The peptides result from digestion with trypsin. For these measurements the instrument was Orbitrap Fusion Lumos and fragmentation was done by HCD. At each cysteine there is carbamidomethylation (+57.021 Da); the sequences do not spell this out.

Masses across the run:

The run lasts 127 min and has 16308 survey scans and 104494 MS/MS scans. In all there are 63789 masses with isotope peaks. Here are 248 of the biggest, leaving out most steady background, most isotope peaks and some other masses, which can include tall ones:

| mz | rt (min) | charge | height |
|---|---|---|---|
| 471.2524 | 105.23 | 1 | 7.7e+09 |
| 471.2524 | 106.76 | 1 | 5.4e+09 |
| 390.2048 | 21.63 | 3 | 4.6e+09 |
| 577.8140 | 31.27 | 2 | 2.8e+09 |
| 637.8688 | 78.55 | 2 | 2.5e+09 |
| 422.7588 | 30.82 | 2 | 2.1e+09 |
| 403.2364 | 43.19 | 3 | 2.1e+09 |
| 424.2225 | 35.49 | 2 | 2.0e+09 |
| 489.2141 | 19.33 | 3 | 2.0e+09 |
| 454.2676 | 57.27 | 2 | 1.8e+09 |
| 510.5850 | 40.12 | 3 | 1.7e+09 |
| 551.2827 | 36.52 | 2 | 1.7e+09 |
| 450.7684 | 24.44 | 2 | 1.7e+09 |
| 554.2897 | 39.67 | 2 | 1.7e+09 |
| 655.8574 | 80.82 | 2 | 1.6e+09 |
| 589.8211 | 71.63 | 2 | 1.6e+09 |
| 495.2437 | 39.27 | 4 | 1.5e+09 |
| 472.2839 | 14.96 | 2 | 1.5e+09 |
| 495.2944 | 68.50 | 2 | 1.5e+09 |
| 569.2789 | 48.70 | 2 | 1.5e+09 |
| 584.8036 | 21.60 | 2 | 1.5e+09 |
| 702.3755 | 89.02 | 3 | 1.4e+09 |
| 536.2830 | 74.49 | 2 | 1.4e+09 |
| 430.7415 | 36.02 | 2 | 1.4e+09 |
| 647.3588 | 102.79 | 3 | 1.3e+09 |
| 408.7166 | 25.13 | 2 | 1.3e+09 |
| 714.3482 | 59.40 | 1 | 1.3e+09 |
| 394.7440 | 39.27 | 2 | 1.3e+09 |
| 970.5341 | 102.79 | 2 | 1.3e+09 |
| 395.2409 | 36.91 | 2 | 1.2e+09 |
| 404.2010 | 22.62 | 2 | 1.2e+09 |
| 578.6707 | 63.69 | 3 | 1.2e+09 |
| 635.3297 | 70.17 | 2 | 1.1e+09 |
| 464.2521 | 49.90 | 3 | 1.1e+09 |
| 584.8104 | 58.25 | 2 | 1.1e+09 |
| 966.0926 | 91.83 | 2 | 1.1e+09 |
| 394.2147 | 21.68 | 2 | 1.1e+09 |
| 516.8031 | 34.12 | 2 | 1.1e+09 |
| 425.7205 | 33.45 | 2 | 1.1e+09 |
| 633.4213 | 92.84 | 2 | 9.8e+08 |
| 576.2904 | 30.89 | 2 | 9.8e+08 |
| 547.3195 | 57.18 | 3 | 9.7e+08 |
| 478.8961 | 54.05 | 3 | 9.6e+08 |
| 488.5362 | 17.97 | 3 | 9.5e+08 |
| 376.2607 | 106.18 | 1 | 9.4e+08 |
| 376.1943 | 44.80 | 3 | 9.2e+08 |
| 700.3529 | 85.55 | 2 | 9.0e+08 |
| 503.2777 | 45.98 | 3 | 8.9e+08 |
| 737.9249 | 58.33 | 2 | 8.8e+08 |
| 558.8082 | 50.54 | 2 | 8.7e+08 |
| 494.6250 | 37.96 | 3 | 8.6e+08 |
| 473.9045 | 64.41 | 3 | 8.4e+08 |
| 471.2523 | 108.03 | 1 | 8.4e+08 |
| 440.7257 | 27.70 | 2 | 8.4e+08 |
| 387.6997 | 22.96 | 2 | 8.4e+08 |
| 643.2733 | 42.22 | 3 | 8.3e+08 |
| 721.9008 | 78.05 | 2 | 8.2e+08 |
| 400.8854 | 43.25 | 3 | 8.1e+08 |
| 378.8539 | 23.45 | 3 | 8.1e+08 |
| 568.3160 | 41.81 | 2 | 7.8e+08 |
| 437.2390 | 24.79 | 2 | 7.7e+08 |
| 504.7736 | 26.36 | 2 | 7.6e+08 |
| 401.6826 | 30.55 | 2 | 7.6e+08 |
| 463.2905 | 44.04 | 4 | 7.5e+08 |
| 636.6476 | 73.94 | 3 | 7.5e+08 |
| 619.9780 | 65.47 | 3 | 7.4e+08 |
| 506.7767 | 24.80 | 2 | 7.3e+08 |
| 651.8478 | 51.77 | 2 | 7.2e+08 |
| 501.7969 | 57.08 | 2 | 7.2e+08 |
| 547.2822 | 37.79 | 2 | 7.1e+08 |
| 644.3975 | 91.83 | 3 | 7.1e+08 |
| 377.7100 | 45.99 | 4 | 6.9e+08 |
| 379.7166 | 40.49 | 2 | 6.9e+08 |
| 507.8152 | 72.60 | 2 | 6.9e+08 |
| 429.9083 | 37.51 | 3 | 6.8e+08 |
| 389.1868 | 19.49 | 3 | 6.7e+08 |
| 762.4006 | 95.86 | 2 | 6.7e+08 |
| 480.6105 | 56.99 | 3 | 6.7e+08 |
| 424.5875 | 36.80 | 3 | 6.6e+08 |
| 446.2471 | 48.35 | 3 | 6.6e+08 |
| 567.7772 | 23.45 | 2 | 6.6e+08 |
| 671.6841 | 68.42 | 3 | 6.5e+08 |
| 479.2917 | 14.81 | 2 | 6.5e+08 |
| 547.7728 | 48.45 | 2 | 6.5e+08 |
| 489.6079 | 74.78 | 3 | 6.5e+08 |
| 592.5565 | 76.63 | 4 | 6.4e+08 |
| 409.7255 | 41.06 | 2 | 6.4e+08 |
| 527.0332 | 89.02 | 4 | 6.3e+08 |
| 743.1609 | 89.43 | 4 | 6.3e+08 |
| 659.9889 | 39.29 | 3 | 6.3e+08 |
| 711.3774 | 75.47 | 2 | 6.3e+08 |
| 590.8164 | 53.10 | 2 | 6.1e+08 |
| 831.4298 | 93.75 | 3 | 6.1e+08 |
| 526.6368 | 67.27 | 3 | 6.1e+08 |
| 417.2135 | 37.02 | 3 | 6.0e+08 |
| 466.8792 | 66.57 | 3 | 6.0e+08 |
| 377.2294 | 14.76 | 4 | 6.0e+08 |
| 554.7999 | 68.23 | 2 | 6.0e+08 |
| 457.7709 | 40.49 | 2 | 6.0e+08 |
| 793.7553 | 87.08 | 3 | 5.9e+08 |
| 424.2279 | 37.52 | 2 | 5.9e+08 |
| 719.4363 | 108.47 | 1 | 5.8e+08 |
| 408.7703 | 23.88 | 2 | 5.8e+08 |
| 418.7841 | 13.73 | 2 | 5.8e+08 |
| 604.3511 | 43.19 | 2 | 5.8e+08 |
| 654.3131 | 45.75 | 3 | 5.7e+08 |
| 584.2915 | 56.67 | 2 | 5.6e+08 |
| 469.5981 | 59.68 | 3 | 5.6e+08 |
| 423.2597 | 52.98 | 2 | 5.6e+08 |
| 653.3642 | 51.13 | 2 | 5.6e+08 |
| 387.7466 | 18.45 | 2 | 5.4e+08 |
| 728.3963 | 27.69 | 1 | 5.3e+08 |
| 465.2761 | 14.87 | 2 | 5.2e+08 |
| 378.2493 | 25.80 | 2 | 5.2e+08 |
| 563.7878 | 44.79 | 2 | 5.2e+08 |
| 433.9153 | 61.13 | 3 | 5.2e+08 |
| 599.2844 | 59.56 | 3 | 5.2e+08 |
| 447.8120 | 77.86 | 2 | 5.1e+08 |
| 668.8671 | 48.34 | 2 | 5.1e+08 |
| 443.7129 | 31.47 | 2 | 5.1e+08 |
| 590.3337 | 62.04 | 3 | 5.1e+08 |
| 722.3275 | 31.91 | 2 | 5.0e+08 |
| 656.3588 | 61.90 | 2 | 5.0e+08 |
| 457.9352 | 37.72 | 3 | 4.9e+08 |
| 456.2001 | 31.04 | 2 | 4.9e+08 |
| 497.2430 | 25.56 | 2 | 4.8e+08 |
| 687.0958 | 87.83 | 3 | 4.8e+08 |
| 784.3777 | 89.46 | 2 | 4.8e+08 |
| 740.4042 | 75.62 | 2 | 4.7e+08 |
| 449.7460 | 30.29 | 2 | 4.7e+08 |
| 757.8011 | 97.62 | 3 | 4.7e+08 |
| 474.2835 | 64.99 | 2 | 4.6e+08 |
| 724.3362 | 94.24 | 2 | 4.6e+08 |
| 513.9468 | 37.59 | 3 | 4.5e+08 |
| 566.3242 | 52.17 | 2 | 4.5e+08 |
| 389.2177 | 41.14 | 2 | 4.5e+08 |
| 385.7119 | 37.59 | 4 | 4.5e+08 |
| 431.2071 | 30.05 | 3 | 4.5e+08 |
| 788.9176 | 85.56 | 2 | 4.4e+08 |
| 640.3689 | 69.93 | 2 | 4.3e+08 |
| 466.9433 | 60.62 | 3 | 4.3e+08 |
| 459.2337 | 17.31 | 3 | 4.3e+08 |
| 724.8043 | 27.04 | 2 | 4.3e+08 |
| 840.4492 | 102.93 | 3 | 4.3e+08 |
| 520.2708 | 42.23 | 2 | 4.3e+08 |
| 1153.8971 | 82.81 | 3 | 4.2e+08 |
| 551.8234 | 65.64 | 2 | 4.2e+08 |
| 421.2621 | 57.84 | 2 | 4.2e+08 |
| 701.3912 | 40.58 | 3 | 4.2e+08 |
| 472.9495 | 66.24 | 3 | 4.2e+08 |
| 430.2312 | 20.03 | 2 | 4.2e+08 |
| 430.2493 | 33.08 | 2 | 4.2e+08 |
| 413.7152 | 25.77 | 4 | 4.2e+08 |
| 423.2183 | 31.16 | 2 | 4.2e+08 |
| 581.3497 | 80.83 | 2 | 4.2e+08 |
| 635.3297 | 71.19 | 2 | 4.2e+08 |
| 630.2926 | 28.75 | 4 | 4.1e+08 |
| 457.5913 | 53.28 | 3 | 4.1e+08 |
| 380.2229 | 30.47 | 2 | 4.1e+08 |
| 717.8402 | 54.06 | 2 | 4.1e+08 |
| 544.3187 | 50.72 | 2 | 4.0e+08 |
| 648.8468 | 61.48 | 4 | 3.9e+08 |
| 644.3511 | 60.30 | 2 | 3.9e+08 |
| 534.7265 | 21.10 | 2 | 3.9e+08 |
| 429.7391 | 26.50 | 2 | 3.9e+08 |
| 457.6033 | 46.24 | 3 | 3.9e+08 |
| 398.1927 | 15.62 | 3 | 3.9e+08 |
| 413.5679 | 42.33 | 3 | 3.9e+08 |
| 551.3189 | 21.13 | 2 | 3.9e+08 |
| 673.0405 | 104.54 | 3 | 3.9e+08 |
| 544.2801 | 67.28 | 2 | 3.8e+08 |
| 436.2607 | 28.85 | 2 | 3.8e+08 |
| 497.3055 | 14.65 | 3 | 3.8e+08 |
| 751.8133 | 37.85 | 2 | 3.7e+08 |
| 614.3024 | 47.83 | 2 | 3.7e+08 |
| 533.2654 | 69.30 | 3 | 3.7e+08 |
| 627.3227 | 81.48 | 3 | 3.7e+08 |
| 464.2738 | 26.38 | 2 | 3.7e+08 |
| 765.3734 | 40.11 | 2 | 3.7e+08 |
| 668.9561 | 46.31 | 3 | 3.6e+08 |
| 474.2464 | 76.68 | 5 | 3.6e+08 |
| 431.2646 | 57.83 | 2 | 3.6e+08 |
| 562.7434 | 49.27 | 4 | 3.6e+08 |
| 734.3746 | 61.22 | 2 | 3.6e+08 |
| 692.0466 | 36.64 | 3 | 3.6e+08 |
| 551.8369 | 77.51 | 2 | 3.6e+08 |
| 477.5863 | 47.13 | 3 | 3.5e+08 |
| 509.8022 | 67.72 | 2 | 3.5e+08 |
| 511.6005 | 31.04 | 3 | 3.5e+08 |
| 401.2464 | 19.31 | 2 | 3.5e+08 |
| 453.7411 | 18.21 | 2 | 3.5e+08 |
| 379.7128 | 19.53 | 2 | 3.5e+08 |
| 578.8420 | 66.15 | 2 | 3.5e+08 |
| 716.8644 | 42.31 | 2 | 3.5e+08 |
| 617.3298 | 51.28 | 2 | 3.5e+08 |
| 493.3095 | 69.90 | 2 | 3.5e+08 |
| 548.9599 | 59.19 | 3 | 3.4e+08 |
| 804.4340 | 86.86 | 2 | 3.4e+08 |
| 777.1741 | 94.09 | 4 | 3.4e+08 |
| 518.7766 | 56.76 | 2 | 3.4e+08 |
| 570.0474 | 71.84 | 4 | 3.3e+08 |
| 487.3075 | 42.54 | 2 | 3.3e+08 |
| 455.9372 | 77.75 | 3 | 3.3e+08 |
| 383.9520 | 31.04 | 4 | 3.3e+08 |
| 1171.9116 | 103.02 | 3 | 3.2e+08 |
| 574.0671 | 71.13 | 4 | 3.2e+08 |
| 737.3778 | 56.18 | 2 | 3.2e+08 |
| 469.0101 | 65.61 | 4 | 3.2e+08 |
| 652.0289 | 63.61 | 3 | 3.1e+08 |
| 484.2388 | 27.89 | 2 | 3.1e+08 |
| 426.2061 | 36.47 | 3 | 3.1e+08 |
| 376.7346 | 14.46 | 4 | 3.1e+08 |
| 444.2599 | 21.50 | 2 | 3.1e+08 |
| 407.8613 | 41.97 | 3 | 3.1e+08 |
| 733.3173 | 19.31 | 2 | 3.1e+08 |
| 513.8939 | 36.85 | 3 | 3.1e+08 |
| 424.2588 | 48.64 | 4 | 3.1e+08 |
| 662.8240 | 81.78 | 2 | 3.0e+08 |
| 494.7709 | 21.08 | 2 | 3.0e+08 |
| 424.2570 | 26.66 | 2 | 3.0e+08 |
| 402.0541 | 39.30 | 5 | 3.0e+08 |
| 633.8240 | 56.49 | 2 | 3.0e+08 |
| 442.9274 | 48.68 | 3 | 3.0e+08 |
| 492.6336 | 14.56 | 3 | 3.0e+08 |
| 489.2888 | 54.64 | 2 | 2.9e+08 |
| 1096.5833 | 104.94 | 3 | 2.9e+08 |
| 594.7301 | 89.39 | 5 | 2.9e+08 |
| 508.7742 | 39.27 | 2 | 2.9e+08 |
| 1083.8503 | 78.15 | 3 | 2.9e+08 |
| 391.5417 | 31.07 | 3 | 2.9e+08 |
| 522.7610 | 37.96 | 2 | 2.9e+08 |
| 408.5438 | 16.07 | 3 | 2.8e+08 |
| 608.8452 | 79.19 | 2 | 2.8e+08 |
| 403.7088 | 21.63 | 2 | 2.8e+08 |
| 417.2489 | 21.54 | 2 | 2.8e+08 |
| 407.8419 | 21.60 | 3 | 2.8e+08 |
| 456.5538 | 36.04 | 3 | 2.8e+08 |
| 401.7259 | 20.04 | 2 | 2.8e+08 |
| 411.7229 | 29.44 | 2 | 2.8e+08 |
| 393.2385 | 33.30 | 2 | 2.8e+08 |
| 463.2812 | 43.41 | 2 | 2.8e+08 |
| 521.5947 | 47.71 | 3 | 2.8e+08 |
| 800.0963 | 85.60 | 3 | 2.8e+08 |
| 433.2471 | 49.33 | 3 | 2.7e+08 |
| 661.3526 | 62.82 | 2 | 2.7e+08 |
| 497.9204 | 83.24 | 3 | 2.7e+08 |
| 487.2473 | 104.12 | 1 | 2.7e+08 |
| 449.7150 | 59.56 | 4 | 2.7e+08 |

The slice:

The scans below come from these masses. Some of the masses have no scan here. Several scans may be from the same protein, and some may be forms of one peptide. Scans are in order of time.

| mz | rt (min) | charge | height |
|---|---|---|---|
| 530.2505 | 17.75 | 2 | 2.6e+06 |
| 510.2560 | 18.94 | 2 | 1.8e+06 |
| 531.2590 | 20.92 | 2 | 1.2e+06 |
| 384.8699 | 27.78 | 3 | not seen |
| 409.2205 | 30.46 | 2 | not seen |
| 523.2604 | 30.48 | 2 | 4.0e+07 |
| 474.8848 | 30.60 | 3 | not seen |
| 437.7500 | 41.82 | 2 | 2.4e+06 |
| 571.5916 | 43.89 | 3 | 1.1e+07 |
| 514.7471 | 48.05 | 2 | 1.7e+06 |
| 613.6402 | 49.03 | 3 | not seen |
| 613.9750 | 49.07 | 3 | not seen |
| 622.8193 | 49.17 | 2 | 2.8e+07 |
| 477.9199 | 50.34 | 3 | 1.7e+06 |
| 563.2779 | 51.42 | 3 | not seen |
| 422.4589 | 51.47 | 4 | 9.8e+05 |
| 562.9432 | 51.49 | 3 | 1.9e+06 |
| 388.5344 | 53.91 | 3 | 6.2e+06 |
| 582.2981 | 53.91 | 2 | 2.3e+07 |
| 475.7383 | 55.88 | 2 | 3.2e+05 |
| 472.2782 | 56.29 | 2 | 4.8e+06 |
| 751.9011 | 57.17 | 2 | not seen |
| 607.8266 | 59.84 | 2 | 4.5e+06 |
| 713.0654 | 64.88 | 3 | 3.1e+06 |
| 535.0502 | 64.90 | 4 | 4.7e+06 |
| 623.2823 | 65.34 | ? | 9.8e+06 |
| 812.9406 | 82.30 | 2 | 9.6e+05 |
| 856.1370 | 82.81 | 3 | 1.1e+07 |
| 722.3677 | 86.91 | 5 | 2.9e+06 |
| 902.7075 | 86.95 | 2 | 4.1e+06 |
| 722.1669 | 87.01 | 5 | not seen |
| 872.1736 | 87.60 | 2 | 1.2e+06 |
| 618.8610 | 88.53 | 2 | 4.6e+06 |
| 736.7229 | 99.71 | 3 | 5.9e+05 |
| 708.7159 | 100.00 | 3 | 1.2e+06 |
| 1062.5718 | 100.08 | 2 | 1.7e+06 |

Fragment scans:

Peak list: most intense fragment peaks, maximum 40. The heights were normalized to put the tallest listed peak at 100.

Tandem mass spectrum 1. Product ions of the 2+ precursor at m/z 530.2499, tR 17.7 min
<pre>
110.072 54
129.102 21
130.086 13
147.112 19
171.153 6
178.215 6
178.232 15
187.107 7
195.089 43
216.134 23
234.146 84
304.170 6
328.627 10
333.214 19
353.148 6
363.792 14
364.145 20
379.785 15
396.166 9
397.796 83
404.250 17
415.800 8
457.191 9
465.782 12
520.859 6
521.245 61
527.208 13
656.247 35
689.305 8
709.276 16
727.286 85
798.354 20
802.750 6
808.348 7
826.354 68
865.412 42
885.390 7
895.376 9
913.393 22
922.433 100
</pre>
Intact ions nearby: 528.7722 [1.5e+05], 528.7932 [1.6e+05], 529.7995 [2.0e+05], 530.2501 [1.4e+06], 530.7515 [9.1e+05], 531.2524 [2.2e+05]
Ion assignments:
147.112	y1
234.146	y2
333.214	y3
404.250	y4
865.412	y8
922.433	y9
195.089	b2
396.166	b4
527.208	b5
656.247	b6
328.627	b6++
727.286	b7
364.145	b7++
826.354	b8
913.393	b9
457.191	b9++
129.102	y1-H2O
130.086	y1-NH3
216.134	y2-H2O
709.276	b7-H2O
808.348	b8-H2O
895.376	b9-H2O
798.354	a8
885.390	a9
521.245	parent-H2O++
187.107	internal-VS
110.072	Imm-H
Putative peptide: HGSNMEAVSK
Reliability: very high, 99%

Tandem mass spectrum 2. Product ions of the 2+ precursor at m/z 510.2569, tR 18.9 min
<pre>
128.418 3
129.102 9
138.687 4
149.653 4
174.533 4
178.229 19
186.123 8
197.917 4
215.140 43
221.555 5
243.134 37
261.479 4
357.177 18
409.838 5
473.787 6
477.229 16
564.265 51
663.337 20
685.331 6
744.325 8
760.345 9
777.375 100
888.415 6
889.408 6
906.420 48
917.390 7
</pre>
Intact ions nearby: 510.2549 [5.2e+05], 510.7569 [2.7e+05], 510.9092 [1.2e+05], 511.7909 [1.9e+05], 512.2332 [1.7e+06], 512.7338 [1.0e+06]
Ion assignments:
477.229	y4
564.265	y5
663.337	y6
777.375	y7
906.420	y8
243.134	b2
357.177	b3
129.102	y1-H2O
760.345	y7-NH3
888.415	y8-H2O
215.140	a2
Putative peptide: IENVSSQDK
Reliability: very high, 99%

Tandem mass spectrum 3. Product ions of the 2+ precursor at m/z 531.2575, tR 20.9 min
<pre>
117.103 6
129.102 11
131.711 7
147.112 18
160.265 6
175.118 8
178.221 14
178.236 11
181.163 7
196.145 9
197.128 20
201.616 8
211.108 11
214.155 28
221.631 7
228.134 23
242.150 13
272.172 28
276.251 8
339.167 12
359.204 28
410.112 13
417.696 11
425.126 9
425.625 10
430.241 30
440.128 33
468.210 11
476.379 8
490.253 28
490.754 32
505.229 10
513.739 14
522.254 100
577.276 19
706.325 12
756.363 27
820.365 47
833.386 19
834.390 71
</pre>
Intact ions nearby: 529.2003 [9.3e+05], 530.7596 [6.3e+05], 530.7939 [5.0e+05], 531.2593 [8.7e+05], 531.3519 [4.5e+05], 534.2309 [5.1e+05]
Ion assignments:
175.118	y1
272.172	y2
359.204	y3
430.241	y4
577.276	y5
706.325	y6
820.365	y7
242.150	b2
756.363	y7-CH4SO
339.167	b3-NH3
468.210	b4-NH3
214.155	a2
522.254	parent-H2O++
228.134	internal-LN
Putative peptide: QLNEM(+15.99)ASPR
Reliability: very high, 99%

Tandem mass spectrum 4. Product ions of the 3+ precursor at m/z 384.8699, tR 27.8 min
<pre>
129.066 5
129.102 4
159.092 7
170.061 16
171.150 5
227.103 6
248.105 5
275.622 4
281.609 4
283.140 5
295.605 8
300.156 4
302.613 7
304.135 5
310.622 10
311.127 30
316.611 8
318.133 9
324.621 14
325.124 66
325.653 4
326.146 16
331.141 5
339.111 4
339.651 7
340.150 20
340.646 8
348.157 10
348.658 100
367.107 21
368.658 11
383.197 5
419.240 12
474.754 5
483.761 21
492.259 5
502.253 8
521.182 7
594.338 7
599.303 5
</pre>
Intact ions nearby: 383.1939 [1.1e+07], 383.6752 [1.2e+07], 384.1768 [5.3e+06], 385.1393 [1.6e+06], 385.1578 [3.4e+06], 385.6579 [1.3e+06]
Ion assignments:
594.338	y5
419.240	y7++
483.761	y8++
383.197	y3-NH3
474.754	y8-H2O++
159.092	Imm-W
Putative peptide: WESRPPQPR
Reliability: high, 90%

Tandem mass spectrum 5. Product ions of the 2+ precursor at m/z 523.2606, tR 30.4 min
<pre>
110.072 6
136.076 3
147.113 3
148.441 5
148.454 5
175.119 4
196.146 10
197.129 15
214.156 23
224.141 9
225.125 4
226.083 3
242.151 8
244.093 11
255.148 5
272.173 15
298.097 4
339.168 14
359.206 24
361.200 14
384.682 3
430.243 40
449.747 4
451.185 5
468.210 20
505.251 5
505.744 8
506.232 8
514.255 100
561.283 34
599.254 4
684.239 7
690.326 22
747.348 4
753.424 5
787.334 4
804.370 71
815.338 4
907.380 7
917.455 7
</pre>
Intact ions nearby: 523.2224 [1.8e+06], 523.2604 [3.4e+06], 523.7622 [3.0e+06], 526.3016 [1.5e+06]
Compared with scan 3, the neutral mass is about 15.99 Da lighter. Shared peaks include scan 3's b2, y1, y2, y3 and y4. Shifted by that mass: that scan's y5 to 561.283, y6 to 690.326, y7 to 804.370.
Ion assignments:
175.119	y1
272.173	y2
359.206	y3
430.243	y4
561.283	y5
690.326	y6
804.370	y7
917.455	y8
242.151	b2
255.148	y2-NH3
224.141	b2-H2O
225.125	b2-NH3
339.168	b3-NH3
468.210	b4-NH3
599.254	b5-NH3
214.156	a2
514.255	parent-H2O++
226.083	internal-NE-H2O
244.093	internal-NE
Putative peptide: QLNEMASPR
Reliability: very high, 99%

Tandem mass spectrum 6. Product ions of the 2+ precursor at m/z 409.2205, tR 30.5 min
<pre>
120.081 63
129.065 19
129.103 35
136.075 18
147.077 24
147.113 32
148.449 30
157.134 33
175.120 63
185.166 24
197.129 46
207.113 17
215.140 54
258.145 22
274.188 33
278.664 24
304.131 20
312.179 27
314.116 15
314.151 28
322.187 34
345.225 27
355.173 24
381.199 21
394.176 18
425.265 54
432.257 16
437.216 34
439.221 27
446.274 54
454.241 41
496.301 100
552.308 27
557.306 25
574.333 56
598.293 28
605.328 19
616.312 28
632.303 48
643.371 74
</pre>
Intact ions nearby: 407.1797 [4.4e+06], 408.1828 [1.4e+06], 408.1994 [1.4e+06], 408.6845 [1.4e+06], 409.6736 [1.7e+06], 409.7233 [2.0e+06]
Ion assignments:
175.120	y1
312.179	y2
425.265	y3
496.301	y4
643.371	y5
322.187	y5++
304.131	b3-H2O
147.077	a2
120.081	Imm-F
Putative peptide: SSFALHR
Reliability: very high, 99%

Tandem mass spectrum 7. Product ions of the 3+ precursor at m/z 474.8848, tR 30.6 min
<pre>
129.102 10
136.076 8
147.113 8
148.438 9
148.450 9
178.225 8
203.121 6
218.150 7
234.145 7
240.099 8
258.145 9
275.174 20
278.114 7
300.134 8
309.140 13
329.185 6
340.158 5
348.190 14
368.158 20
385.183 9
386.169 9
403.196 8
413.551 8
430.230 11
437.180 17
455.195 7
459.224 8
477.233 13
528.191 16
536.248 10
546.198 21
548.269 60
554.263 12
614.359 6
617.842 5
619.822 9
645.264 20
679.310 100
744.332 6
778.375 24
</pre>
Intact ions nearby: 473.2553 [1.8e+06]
Ion assignments:
147.113	y1
234.145	y2
348.190	y3
477.233	y4
548.269	y5
679.310	y6
340.158	y6++
778.375	y7
386.169	b3
546.198	b4
645.264	b5
744.332	b6
129.102	y1-H2O
459.224	y4-H2O
240.099	b2-H2O
368.158	b3-H2O
528.191	b4-H2O
Putative peptide: EQQCVVMAENSK
Reliability: very high, 99%

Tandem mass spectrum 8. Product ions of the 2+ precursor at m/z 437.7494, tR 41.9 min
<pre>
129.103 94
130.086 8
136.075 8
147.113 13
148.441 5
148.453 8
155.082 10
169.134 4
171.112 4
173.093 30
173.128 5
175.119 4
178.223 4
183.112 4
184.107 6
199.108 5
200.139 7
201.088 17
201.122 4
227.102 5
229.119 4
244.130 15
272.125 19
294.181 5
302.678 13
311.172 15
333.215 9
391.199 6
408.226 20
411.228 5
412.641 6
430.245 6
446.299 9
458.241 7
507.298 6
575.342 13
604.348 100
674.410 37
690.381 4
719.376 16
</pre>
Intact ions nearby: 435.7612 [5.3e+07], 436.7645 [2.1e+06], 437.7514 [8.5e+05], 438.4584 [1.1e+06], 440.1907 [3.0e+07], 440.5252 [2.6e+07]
Ion assignments:
147.113	y1
333.215	y3
446.299	y4
575.342	y5
674.410	y6
201.088	b2
129.103	y1-H2O
130.086	y1-NH3
173.093	a2
Putative peptide: AEVELSVK
Reliability: very high, 99%

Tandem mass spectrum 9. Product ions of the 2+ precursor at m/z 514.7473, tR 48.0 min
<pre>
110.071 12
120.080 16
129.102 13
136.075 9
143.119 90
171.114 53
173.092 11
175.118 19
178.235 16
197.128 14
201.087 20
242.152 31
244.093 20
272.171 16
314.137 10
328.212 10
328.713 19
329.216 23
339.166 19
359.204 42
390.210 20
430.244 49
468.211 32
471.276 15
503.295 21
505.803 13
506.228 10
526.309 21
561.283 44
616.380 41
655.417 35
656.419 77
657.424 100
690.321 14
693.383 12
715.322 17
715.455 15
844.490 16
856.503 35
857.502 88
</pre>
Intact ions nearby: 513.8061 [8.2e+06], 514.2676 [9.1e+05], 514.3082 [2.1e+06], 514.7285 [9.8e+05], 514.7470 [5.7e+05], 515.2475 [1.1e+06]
Against scan 5, this peptide measures about 17.03 Da lighter. Shared peaks include scan 5's y1, y2, y3, y4, y5 and y6.
Ion assignments:
175.118	y1
272.171	y2
359.204	y3
430.244	y4
561.283	y5
690.321	y6
339.166	b3
468.211	b4
197.128	a2
506.228	parent-NH3++
Putative peptide: (-17.03)-QLNEMASPR
Reliability: very high, 99%
Apparently also in the isolation window: SPEVLLGSAR [z=2] - b3 314.137, y4 390.210, y5 503.295, y6 616.380, y8 844.490

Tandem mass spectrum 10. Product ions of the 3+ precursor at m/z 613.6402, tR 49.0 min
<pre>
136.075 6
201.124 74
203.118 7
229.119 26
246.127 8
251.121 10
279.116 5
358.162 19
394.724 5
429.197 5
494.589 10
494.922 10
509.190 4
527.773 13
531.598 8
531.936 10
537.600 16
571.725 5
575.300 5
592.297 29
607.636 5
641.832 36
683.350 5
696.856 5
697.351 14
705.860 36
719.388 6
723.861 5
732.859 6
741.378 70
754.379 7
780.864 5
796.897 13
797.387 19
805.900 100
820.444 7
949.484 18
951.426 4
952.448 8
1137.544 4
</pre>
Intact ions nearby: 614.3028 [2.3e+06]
Ion assignments:
394.724	y7++
527.773	y9++
592.297	y10++
641.832	y11++
705.860	y12++
741.378	y13++
494.589	y13+++
805.900	y14++
537.600	y14+++
575.300	y15+++
229.119	b2
358.162	b3
429.197	b4
696.856	y12-H2O++
697.351	y12-NH3++
732.859	y13-NH3++
796.897	y14-H2O++
797.387	y14-NH3++
201.124	a2
607.636	parent-H2O+++
494.922	y13+++ iso1
Putative peptide: DIEAQVEHEGLRETGR
Reliability: high, 90%

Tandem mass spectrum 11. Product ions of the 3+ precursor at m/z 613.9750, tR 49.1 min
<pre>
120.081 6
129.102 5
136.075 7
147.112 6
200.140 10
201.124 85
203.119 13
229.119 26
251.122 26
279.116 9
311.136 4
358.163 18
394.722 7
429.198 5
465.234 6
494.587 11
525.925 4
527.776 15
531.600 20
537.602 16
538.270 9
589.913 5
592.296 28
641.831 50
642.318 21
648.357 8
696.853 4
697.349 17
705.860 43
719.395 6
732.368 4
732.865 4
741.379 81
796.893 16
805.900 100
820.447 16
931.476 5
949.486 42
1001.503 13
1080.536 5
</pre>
Ion assignments:
394.722	y7++
527.776	y9++
592.296	y10++
641.831	y11++
705.860	y12++
741.379	y13++
494.587	y13+++
805.900	y14++
537.602	y14+++
229.119	b2
358.163	b3
429.198	b4
696.853	y12-H2O++
697.349	y12-NH3++
732.368	y13-H2O++
732.865	y13-NH3++
796.893	y14-H2O++
201.124	a2
Putative peptide: DIEAQVEHEGLRETGR with an M+1 precursor
Reliability: high, 90%

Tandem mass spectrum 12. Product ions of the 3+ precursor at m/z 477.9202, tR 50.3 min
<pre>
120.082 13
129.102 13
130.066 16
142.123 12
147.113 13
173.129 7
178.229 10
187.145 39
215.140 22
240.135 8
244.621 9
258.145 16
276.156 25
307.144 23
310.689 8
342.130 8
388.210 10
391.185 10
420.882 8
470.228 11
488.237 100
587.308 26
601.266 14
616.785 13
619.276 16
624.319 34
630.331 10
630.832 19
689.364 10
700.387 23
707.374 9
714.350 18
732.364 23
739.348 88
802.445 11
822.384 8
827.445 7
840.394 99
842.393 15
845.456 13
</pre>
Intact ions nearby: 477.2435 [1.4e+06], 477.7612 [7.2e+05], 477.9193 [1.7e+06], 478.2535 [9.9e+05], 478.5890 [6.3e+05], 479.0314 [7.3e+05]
Ion assignments:
147.113	y1
276.156	y2
391.185	y3
587.308	y5
700.387	y6
258.145	b2
488.237	b4
244.621	b4++
619.276	b5
732.364	b6
845.456	b7
129.102	y1-H2O
130.066	y2-NH3++
240.135	b2-H2O
470.228	b4-H2O
601.266	b5-H2O
714.350	b6-H2O
827.445	b7-H2O
342.130	internal-PDE
Putative peptide: EKETMIIVPDEK
Reliability: very high, 99%

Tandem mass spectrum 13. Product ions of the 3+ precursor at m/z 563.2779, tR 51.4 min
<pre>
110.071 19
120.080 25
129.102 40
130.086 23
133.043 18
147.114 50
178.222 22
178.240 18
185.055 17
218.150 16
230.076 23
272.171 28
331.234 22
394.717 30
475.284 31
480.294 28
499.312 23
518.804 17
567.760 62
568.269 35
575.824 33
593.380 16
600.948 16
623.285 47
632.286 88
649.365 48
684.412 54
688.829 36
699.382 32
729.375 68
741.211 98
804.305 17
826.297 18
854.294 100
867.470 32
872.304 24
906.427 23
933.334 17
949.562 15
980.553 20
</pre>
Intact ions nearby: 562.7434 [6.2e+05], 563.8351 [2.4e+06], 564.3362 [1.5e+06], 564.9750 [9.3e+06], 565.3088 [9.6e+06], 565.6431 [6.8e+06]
Ion assignments:
147.114	y1
480.294	y4
593.380	y5
949.562	y8
475.284	y8++
518.804	y9++
575.824	y10++
649.365	y11++
729.375	y12++
230.076	b2
129.102	y1-H2O
130.086	y1-NH3
110.071	Imm-H
120.080	Imm-F
133.043	Imm-C(cam)
Putative peptide: DNCFNSPMKLPVHK with an M+1 precursor
Reliability: very high, 99%

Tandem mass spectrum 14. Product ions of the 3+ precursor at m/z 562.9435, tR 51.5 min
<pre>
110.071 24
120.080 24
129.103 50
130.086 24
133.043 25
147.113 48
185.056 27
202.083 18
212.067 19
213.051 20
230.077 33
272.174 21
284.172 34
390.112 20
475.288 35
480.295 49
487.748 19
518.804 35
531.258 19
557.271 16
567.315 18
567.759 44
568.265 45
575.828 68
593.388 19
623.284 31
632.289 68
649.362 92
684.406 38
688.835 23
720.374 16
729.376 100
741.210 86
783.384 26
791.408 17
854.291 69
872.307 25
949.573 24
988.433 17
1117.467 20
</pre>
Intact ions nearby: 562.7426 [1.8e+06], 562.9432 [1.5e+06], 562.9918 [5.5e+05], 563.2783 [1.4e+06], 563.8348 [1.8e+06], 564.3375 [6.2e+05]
Ion assignments:
147.113	y1
284.172	y2
480.295	y4
949.573	y8
475.288	y8++
518.804	y9++
575.828	y10++
649.362	y11++
729.376	y12++
230.077	b2
390.112	b3
129.103	y1-H2O
130.086	y1-NH3
567.315	y10-NH3++
720.374	y12-H2O++
212.067	b2-H2O
213.051	b2-NH3
202.083	a2
557.271	parent-NH3+++
110.071	Imm-H
120.080	Imm-F
133.043	Imm-C(cam)
Putative peptide: DNCFNSPMKLPVHK
Reliability: very high, 99%

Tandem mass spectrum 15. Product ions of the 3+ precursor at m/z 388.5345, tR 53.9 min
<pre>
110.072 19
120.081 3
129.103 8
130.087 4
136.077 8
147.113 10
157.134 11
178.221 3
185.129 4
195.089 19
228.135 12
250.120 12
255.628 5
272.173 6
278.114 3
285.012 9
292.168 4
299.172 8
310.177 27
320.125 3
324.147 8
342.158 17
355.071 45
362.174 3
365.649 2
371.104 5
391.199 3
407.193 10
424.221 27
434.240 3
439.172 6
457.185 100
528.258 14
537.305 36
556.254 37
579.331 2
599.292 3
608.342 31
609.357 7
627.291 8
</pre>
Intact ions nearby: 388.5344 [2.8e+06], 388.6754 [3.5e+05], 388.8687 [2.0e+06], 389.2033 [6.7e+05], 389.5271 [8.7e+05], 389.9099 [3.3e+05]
Ion assignments:
147.113	y1
310.177	y2
424.221	y3
537.305	y4
608.342	y5
195.089	b2
342.158	b3
457.185	b4
556.254	b5
627.291	b6
129.103	y1-H2O
130.087	y1-NH3
292.168	y2-H2O
407.193	y3-NH3
324.147	b3-H2O
439.172	b4-H2O
528.258	a5
599.292	a6
157.134	internal-AL-CO
185.129	internal-AL
228.135	internal-LN
250.120	internal-NY-CO
278.114	internal-NY
299.172	internal-ALN
320.125	internal-GFD
362.174	internal-FDV
391.199	internal-LNY
110.072	Imm-H
120.081	Imm-F
136.077	Imm-Y
Putative peptide: HGFDVALNYK
Reliability: very high, 99%

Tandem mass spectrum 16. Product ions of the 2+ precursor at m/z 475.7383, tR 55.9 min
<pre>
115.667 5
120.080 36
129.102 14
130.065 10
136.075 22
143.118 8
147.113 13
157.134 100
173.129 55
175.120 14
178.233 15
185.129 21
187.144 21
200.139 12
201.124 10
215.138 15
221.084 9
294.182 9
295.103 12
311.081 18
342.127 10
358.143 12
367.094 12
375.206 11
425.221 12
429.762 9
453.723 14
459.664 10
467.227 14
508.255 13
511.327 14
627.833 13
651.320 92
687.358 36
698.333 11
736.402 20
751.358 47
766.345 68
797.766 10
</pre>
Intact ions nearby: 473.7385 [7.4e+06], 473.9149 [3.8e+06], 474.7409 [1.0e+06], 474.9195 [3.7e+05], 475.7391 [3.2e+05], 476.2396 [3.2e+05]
Ion assignments:
147.113	y1
294.182	y2
425.221	y3
651.320	y5
766.345	y6
185.129	b2
129.102	y1-H2O
157.134	a2
467.227	parent-NH3++
358.143	internal-PEM
120.080	Imm-F
Putative peptide: AIDPEMFK
Reliability: very high, 99%

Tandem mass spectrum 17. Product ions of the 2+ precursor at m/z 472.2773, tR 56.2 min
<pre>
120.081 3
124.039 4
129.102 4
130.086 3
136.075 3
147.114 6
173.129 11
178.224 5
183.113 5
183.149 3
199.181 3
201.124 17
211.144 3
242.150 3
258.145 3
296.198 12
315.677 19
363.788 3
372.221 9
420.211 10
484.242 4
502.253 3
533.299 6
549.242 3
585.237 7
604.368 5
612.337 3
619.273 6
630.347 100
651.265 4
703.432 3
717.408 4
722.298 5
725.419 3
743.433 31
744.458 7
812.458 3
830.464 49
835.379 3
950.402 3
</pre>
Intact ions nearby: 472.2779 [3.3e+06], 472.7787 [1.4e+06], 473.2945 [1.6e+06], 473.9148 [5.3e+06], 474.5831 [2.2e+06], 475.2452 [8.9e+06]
Ion assignments:
147.114	y1
420.211	y4
533.299	y5
630.347	y6
315.677	y6++
743.433	y7
372.221	y7++
830.464	y8
201.124	b2
129.102	y1-H2O
130.086	y1-NH3
258.145	y2-H2O
612.337	y6-H2O
725.419	y7-H2O
812.458	y8-H2O
183.113	b2-H2O
296.198	b3-H2O
173.129	a2
183.149	internal-LP-CO
211.144	internal-LP
484.242	internal-PLGSE
Putative peptide: ISLPLGSEK
Reliability: very high, 99%

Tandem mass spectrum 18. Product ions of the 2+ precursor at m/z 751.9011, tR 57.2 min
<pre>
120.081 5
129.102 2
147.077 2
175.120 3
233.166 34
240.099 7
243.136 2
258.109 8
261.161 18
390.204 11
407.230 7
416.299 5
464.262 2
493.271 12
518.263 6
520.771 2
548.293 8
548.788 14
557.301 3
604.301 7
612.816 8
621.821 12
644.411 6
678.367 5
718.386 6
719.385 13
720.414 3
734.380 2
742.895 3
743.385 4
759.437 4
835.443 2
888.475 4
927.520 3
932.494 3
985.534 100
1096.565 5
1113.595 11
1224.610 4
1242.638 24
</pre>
Ion assignments:
175.120	y1
416.299	y3
644.411	y5
759.437	y6
888.475	y7
985.534	y8
493.271	y8++
1113.595	y9
557.301	y9++
1242.638	y10
621.821	y10++
678.367	y11++
261.161	b2
390.204	b3
518.263	b4
1096.565	y9-NH3
548.293	y9-H2O++
548.788	y9-NH3++
612.816	y10-H2O++
233.166	a2
742.895	parent-H2O++
743.385	parent-NH3++
240.099	internal-EQ-H2O
243.136	internal-IE
258.109	internal-EQ
120.081	Imm-F
Putative peptide: FIEQPEDLDKLR
Reliability: very high, 99%

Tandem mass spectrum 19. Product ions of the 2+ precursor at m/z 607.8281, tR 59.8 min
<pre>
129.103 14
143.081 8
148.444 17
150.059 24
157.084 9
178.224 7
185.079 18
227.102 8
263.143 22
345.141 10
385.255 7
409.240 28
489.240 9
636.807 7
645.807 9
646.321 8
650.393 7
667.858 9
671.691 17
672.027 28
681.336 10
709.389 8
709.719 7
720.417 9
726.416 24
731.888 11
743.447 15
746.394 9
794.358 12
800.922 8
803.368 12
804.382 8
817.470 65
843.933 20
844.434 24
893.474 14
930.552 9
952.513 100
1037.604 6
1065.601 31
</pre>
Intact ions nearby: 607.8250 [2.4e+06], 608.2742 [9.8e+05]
Ion assignments:
150.059	y1
263.143	y2
489.240	y4
726.416	b7
952.513	b9
1065.601	b10
709.389	b7-NH3
1037.604	a10
Putative peptide: KAPQLTSPELM
Reliability: low, 60%
Next best: none of these (low, 40%)

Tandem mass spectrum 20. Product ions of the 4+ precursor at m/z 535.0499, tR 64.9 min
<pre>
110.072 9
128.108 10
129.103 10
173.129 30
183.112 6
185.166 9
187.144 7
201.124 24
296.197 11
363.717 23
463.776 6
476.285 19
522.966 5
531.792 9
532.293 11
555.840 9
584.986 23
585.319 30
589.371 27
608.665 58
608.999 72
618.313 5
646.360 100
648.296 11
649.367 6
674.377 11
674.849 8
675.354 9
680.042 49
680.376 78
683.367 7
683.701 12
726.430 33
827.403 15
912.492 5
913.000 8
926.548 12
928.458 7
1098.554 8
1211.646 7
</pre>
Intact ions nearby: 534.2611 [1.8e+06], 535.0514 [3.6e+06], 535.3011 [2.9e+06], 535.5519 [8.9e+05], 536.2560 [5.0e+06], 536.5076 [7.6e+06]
Ion assignments:
476.285	y4
589.371	y5
726.430	y6
363.717	y6++
926.548	y8
463.776	y8++
555.840	y10++
522.966	y15+++
584.986	y17+++
608.665	y18+++
646.360	y19+++
680.042	y20+++
201.124	b2
912.492	b10
1211.646	b13
183.112	b2-H2O
296.197	b3-H2O
173.129	a2
110.072	Imm-H
585.319	y17+++ iso1
608.999	y18+++ iso1
680.376	y20+++ iso1
Putative peptide: VTLAADRGGADIASIHLVTTR
Reliability: very high, 99%

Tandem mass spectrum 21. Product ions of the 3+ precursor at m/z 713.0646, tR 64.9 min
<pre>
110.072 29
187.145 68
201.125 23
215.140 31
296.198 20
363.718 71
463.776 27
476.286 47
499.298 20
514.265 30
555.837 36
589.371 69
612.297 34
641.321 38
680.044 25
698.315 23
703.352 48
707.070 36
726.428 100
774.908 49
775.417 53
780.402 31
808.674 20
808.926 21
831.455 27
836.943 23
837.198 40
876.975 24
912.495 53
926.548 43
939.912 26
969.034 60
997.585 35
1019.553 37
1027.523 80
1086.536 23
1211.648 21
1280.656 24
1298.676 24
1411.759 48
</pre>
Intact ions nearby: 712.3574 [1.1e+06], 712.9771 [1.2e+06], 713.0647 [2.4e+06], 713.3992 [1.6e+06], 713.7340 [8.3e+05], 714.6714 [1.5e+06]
Same neutral mass as scan 20, in a different charge state and at about the same time. Shared peaks include scan 20's y4, y5, y6, y6++, y8, y8++, y10++ and y20+++.
Ion assignments:
476.286	y4
589.371	y5
726.428	y6
363.718	y6++
926.548	y8
463.776	y8++
997.585	y9
499.298	y9++
555.837	y10++
876.975	y17++
969.034	y19++
1019.553	y20++
680.044	y20+++
201.125	b2
912.495	b10
1027.523	b11
514.265	b11++
1211.648	b13
1298.676	b14
1411.759	b15
774.908	b16++
831.455	b17++
296.198	b3-H2O
1280.656	b14-H2O
707.070	parent-H2O+++
187.145	internal-TL-CO
215.140	internal-TL
110.072	Imm-H
775.417	b16++ iso1
Putative peptide: VTLAADRGGADIASIHLVTTR
Reliability: very high, 99%

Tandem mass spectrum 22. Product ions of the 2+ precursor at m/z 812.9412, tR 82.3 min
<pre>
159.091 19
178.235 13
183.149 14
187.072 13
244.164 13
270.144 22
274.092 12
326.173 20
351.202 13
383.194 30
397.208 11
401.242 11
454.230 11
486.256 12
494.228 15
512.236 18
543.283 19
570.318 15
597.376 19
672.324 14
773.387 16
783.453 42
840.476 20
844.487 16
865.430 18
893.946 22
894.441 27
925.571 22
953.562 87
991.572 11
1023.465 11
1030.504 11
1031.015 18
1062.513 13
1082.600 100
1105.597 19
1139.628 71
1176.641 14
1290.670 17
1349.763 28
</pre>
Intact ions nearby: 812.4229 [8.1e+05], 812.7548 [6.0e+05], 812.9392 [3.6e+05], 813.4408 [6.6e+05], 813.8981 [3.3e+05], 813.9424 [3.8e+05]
Ion assignments:
486.256	y5
543.283	y6
672.324	y7
597.376	b5
783.453	b6
840.476	b7
953.562	b8
1082.600	b9
1139.628	b10
570.318	b10++
1349.763	b12
925.571	a8
187.072	internal-EG
326.173	internal-PID
383.194	internal-GPID
397.208	internal-IEGP
159.091	Imm-W
Putative peptide: LIRDVWGIEGPIDAA
Reliability: very high, 99%

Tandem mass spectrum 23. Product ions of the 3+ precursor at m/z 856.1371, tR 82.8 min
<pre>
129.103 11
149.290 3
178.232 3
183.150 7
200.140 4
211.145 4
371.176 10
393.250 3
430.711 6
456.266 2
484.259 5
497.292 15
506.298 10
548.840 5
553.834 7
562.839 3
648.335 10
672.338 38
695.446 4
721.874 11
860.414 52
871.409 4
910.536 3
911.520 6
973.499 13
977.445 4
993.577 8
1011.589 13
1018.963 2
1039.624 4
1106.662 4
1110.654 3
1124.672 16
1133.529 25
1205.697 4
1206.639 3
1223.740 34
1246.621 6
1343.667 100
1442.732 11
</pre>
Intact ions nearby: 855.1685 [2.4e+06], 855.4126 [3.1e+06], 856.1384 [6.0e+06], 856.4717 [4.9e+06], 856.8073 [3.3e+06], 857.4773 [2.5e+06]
Ion assignments:
648.335	y6
860.414	y8
430.711	y8++
973.499	y9
1133.529	y10
1246.621	y11
1343.667	y12
672.338	y12++
1442.732	y13
721.874	y13++
695.446	b7
910.536	b9
1011.589	b10
506.298	b10++
1124.672	b11
562.839	b11++
1223.740	b12
393.250	b4-NH3
993.577	b10-H2O
497.292	b10-H2O++
1106.662	b11-H2O
553.834	b11-H2O++
183.150	internal-PI-CO
200.140	internal-AK
211.145	internal-PI
371.176	internal-PIC
484.259	internal-PICL
Putative peptide: LAKPATLSQTIVPICLPDSGLSER
Reliability: high, 90%

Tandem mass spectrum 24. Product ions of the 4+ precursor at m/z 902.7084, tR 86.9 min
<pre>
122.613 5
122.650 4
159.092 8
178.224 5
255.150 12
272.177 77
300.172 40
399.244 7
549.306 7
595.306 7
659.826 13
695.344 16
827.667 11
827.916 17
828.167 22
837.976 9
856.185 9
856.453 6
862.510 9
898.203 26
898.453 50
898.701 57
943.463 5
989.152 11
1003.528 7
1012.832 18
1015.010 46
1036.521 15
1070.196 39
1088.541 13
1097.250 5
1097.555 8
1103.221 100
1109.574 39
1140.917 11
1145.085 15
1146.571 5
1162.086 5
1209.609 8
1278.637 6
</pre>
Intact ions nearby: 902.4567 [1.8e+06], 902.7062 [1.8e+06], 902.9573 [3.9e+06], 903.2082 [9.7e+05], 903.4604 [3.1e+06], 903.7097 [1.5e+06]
Ion assignments:
549.306	y5
862.510	y8
837.976	y15++
1003.528	y18++
1109.574	y20++
1145.085	y21++
1209.609	y22++
943.463	y25+++
989.152	y26+++
1012.832	y27+++
1036.521	y28+++
1070.196	y29+++
1103.221	y30+++
827.667	y30++++
1140.917	y31+++
300.172	b2
399.244	b3
595.306	b10++
659.826	b11++
695.344	b12++
272.177	a2
898.203	parent-NH3++++
159.092	Imm-W
827.916	y30++++ iso1
828.167	y30++++ iso2
898.453	parent-NH3++++ iso1
898.701	parent-NH3++++ iso2
Putative peptide: WIVTAAHCLHEAPDSEDVTLRDLDLLSPSAFK with an M+1 precursor
Reliability: high, 90%

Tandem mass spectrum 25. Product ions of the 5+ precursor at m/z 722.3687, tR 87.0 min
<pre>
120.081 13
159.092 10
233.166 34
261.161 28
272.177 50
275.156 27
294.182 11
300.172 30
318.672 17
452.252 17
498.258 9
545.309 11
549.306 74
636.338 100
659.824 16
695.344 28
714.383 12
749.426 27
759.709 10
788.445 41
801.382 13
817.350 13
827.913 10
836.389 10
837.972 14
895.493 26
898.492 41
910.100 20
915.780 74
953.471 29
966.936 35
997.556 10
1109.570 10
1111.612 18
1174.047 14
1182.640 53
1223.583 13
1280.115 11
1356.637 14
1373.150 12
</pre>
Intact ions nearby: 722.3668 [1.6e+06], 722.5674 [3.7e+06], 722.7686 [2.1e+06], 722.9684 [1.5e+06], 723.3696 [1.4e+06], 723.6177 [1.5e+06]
Ion assignments:
294.182	y2
452.252	y4
549.306	y5
275.156	y5++
636.338	y6
318.672	y6++
749.426	y7
788.445	y14++
837.972	y15++
895.493	y16++
1109.570	y20++
300.172	b2
659.824	b11++
695.344	b12++
801.382	b14++
966.936	b17++
1373.150	b24++
915.780	b24+++
953.471	b25+++
272.177	a2
120.081	Imm-F
159.092	Imm-W
Putative peptide: WIVTAAHCLHEAPDSEDVTLRDLDLLSPSAFK with an M+1 precursor
Reliability: high, 90%

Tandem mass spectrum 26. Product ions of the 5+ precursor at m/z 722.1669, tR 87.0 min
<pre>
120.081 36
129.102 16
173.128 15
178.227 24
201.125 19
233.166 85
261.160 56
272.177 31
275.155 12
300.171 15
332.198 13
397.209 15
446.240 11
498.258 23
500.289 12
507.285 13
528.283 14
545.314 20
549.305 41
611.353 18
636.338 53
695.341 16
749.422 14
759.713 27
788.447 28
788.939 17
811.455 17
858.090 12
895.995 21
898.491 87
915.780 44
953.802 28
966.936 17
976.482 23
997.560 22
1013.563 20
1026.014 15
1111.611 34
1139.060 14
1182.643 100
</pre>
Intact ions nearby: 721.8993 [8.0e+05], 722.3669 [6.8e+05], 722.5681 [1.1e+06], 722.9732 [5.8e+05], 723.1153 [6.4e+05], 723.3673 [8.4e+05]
Ion assignments:
549.305	y5
275.155	y5++
636.338	y6
749.422	y7
788.447	y14++
300.171	b2
500.289	b4
397.209	b10+++
695.341	b12++
966.936	b17++
915.780	b24+++
129.102	y1-H2O
272.177	a2
120.081	Imm-F
Putative peptide: WIVTAAHCLHEAPDSEDVTLRDLDLLSPSAFK
Reliability: high, 90%

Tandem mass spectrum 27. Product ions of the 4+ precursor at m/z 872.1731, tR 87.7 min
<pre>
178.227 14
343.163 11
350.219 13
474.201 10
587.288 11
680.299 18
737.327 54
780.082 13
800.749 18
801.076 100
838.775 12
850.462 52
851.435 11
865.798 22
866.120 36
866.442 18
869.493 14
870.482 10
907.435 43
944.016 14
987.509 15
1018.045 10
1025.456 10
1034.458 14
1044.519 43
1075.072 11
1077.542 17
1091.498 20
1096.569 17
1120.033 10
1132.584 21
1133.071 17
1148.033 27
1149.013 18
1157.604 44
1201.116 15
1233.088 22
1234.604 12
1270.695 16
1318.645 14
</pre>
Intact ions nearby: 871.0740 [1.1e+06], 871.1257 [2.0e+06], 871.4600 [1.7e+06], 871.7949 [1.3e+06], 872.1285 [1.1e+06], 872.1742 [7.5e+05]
Ion assignments:
680.299	y7
737.327	y8
907.435	y10
1077.542	y12
1034.458	b19++
1148.033	b22++
1233.088	b24++
1025.456	b19-H2O++
Putative peptide: GHAELDTAFMYSDGRSESILGGLGLGLGGSGCTAK with an M+1 precursor
Reliability: low, 60%
Next best: none of these (low, 40%)

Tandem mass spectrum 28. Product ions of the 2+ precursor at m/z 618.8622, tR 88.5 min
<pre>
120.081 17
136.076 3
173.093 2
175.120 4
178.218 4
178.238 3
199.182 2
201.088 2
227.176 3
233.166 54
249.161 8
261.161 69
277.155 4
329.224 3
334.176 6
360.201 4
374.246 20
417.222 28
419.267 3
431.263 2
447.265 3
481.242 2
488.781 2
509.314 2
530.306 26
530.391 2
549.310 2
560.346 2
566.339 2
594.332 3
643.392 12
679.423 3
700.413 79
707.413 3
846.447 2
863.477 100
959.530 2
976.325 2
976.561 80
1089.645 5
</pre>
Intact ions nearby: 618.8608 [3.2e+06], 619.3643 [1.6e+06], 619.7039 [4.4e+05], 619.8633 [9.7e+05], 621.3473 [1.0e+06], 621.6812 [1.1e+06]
Ion assignments:
175.120	y1
360.201	y3
417.222	y4
530.306	y5
643.392	y6
700.413	y7
863.477	y8
976.561	y9
488.781	y9++
1089.645	y10
261.161	b2
374.246	b3
594.332	b5
707.413	b6
846.447	y8-NH3
959.530	y9-NH3
233.166	a2
566.339	a5
679.423	a6
199.182	internal-LL-CO
227.176	internal-LL
249.161	internal-LY-CO
277.155	internal-LY
334.176	internal-LYG
447.265	internal-LLYG
120.081	Imm-F
136.076	Imm-Y
Putative peptide: FLLYGLLGGQR
Reliability: very high, 99%

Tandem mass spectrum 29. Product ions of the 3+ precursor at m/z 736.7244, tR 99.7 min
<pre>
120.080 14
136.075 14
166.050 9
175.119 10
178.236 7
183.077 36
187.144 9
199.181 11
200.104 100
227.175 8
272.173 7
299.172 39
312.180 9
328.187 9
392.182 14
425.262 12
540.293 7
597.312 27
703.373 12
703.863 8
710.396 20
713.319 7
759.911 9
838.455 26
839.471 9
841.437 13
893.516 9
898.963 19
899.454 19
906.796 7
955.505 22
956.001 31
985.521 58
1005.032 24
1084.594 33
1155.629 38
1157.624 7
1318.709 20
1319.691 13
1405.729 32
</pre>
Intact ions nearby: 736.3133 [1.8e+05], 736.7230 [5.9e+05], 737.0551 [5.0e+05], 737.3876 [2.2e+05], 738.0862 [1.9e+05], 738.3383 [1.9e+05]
Ion assignments:
175.119	y1
312.180	y2
425.262	y3
540.293	y4
597.312	y5
710.396	y6
838.455	y7
985.521	y8
1084.594	y9
1155.629	y10
1318.709	y11
1405.729	y12
703.373	y12++
759.911	y13++
841.437	y14++
898.963	y15++
955.505	y16++
1005.032	y17++
200.104	b2
299.172	b3
183.077	b2-NH3
328.187	internal-VLD
392.182	internal-LDY
120.080	Imm-F
136.075	Imm-Y
956.001	y16++ iso1
Putative peptide: AQVLDYLSYAVFQLGDLHR
Reliability: very high, 99%

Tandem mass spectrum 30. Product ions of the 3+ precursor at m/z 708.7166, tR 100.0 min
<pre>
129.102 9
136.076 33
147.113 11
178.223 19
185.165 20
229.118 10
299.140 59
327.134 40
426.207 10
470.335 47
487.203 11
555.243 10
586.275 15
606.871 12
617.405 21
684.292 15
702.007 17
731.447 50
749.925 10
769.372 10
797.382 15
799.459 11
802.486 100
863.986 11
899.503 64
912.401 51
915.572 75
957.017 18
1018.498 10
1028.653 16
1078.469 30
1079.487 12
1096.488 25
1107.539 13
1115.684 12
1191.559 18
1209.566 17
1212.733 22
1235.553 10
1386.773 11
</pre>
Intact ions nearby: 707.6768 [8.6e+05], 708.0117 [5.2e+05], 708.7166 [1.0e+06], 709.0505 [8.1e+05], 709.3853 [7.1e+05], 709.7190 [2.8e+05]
Ion assignments:
147.113	y1
470.335	y4
617.405	y5
731.447	y6
802.486	y7
915.572	y8
1028.653	y9
1115.684	y10
1212.733	y11
606.871	y11++
899.503	y16++
327.134	b2
426.207	b3
555.243	b4
684.292	b5
797.382	b6
912.401	b7
1096.488	b9
1209.566	b10
129.102	y1-H2O
1078.469	b9-H2O
1191.559	b10-H2O
299.140	a2
229.118	internal-VE
487.203	internal-EELD
136.076	Imm-Y
Putative peptide: YYVEELDPSLLANFPLLK
Reliability: very high, 99%

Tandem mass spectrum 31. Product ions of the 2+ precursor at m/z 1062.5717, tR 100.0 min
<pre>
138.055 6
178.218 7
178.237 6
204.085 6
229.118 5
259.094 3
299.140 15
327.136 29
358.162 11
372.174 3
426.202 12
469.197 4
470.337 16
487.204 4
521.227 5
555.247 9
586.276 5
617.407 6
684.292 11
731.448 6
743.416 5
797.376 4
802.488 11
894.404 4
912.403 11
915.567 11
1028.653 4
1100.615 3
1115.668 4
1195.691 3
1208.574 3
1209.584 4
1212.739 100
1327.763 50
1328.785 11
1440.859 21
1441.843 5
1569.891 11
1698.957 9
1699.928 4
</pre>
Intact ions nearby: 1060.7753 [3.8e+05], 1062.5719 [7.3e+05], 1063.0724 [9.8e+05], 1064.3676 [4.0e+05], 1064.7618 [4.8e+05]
Same neutral mass as scan 30, at another charge and at about the same time. The peaks in common include that scan's b10, y4, y5, y6, y7, y8, y9 and y11.
Ion assignments:
470.337	y4
617.407	y5
731.448	y6
802.488	y7
915.567	y8
1028.653	y9
1212.739	y11
1327.763	y12
1440.859	y13
1569.891	y14
1698.957	y15
327.136	b2
426.202	b3
555.247	b4
684.292	b5
797.376	b6
912.403	b7
1209.584	b10
894.404	b7-H2O
299.140	a2
229.118	internal-VE
259.094	internal-EE
358.162	internal-VEE
487.204	internal-EELD
521.227	internal-YVEE
Putative peptide: YYVEELDPSLLANFPLLK
Reliability: very high, 99%

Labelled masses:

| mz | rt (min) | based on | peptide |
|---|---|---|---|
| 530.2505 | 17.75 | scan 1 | HGSNMEAVSK |
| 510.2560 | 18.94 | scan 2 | IENVSSQDK |
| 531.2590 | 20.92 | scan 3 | QLNEM(+15.99)ASPR |
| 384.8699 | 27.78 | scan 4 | WESRPPQPR |
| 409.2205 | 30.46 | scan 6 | SSFALHR |
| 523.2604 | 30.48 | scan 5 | QLNEMASPR |
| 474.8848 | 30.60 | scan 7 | EQQCVVMAENSK |
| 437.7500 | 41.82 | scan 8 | AEVELSVK |
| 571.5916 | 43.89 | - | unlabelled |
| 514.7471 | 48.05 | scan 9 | (-17.03)-QLNEMASPR |
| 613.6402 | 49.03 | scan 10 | DIEAQVEHEGLRETGR |
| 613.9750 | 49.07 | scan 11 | DIEAQVEHEGLRETGR with an M+1 precursor |
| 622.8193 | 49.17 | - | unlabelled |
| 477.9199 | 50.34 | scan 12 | EKETMIIVPDEK |
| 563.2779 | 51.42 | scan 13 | DNCFNSPMKLPVHK with an M+1 precursor |
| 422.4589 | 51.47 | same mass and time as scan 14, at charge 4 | DNCFNSPMKLPVHK |
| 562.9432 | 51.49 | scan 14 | DNCFNSPMKLPVHK |
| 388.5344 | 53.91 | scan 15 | HGFDVALNYK |
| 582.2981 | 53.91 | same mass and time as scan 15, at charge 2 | HGFDVALNYK |
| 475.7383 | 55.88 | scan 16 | AIDPEMFK |
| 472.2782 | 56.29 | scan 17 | ISLPLGSEK |
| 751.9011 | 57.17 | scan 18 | FIEQPEDLDKLR |
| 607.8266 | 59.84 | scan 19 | KAPQLTSPELM (uncertain) |
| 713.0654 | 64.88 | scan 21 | VTLAADRGGADIASIHLVTTR |
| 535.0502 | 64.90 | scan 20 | VTLAADRGGADIASIHLVTTR |
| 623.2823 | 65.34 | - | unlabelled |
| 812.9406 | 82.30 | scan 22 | LIRDVWGIEGPIDAA |
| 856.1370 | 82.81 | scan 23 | LAKPATLSQTIVPICLPDSGLSER |
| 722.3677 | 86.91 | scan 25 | WIVTAAHCLHEAPDSEDVTLRDLDLLSPSAFK with an M+1 precursor |
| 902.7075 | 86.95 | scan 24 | WIVTAAHCLHEAPDSEDVTLRDLDLLSPSAFK with an M+1 precursor |
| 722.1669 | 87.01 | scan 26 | WIVTAAHCLHEAPDSEDVTLRDLDLLSPSAFK |
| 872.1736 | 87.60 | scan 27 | GHAELDTAFMYSDGRSESILGGLGLGLGGSGCTAK with an M+1 precursor (uncertain) |
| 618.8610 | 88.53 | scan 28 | FLLYGLLGGQR |
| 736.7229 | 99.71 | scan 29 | AQVLDYLSYAVFQLGDLHR |
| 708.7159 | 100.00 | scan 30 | YYVEELDPSLLANFPLLK |
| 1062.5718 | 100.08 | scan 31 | YYVEELDPSLLANFPLLK |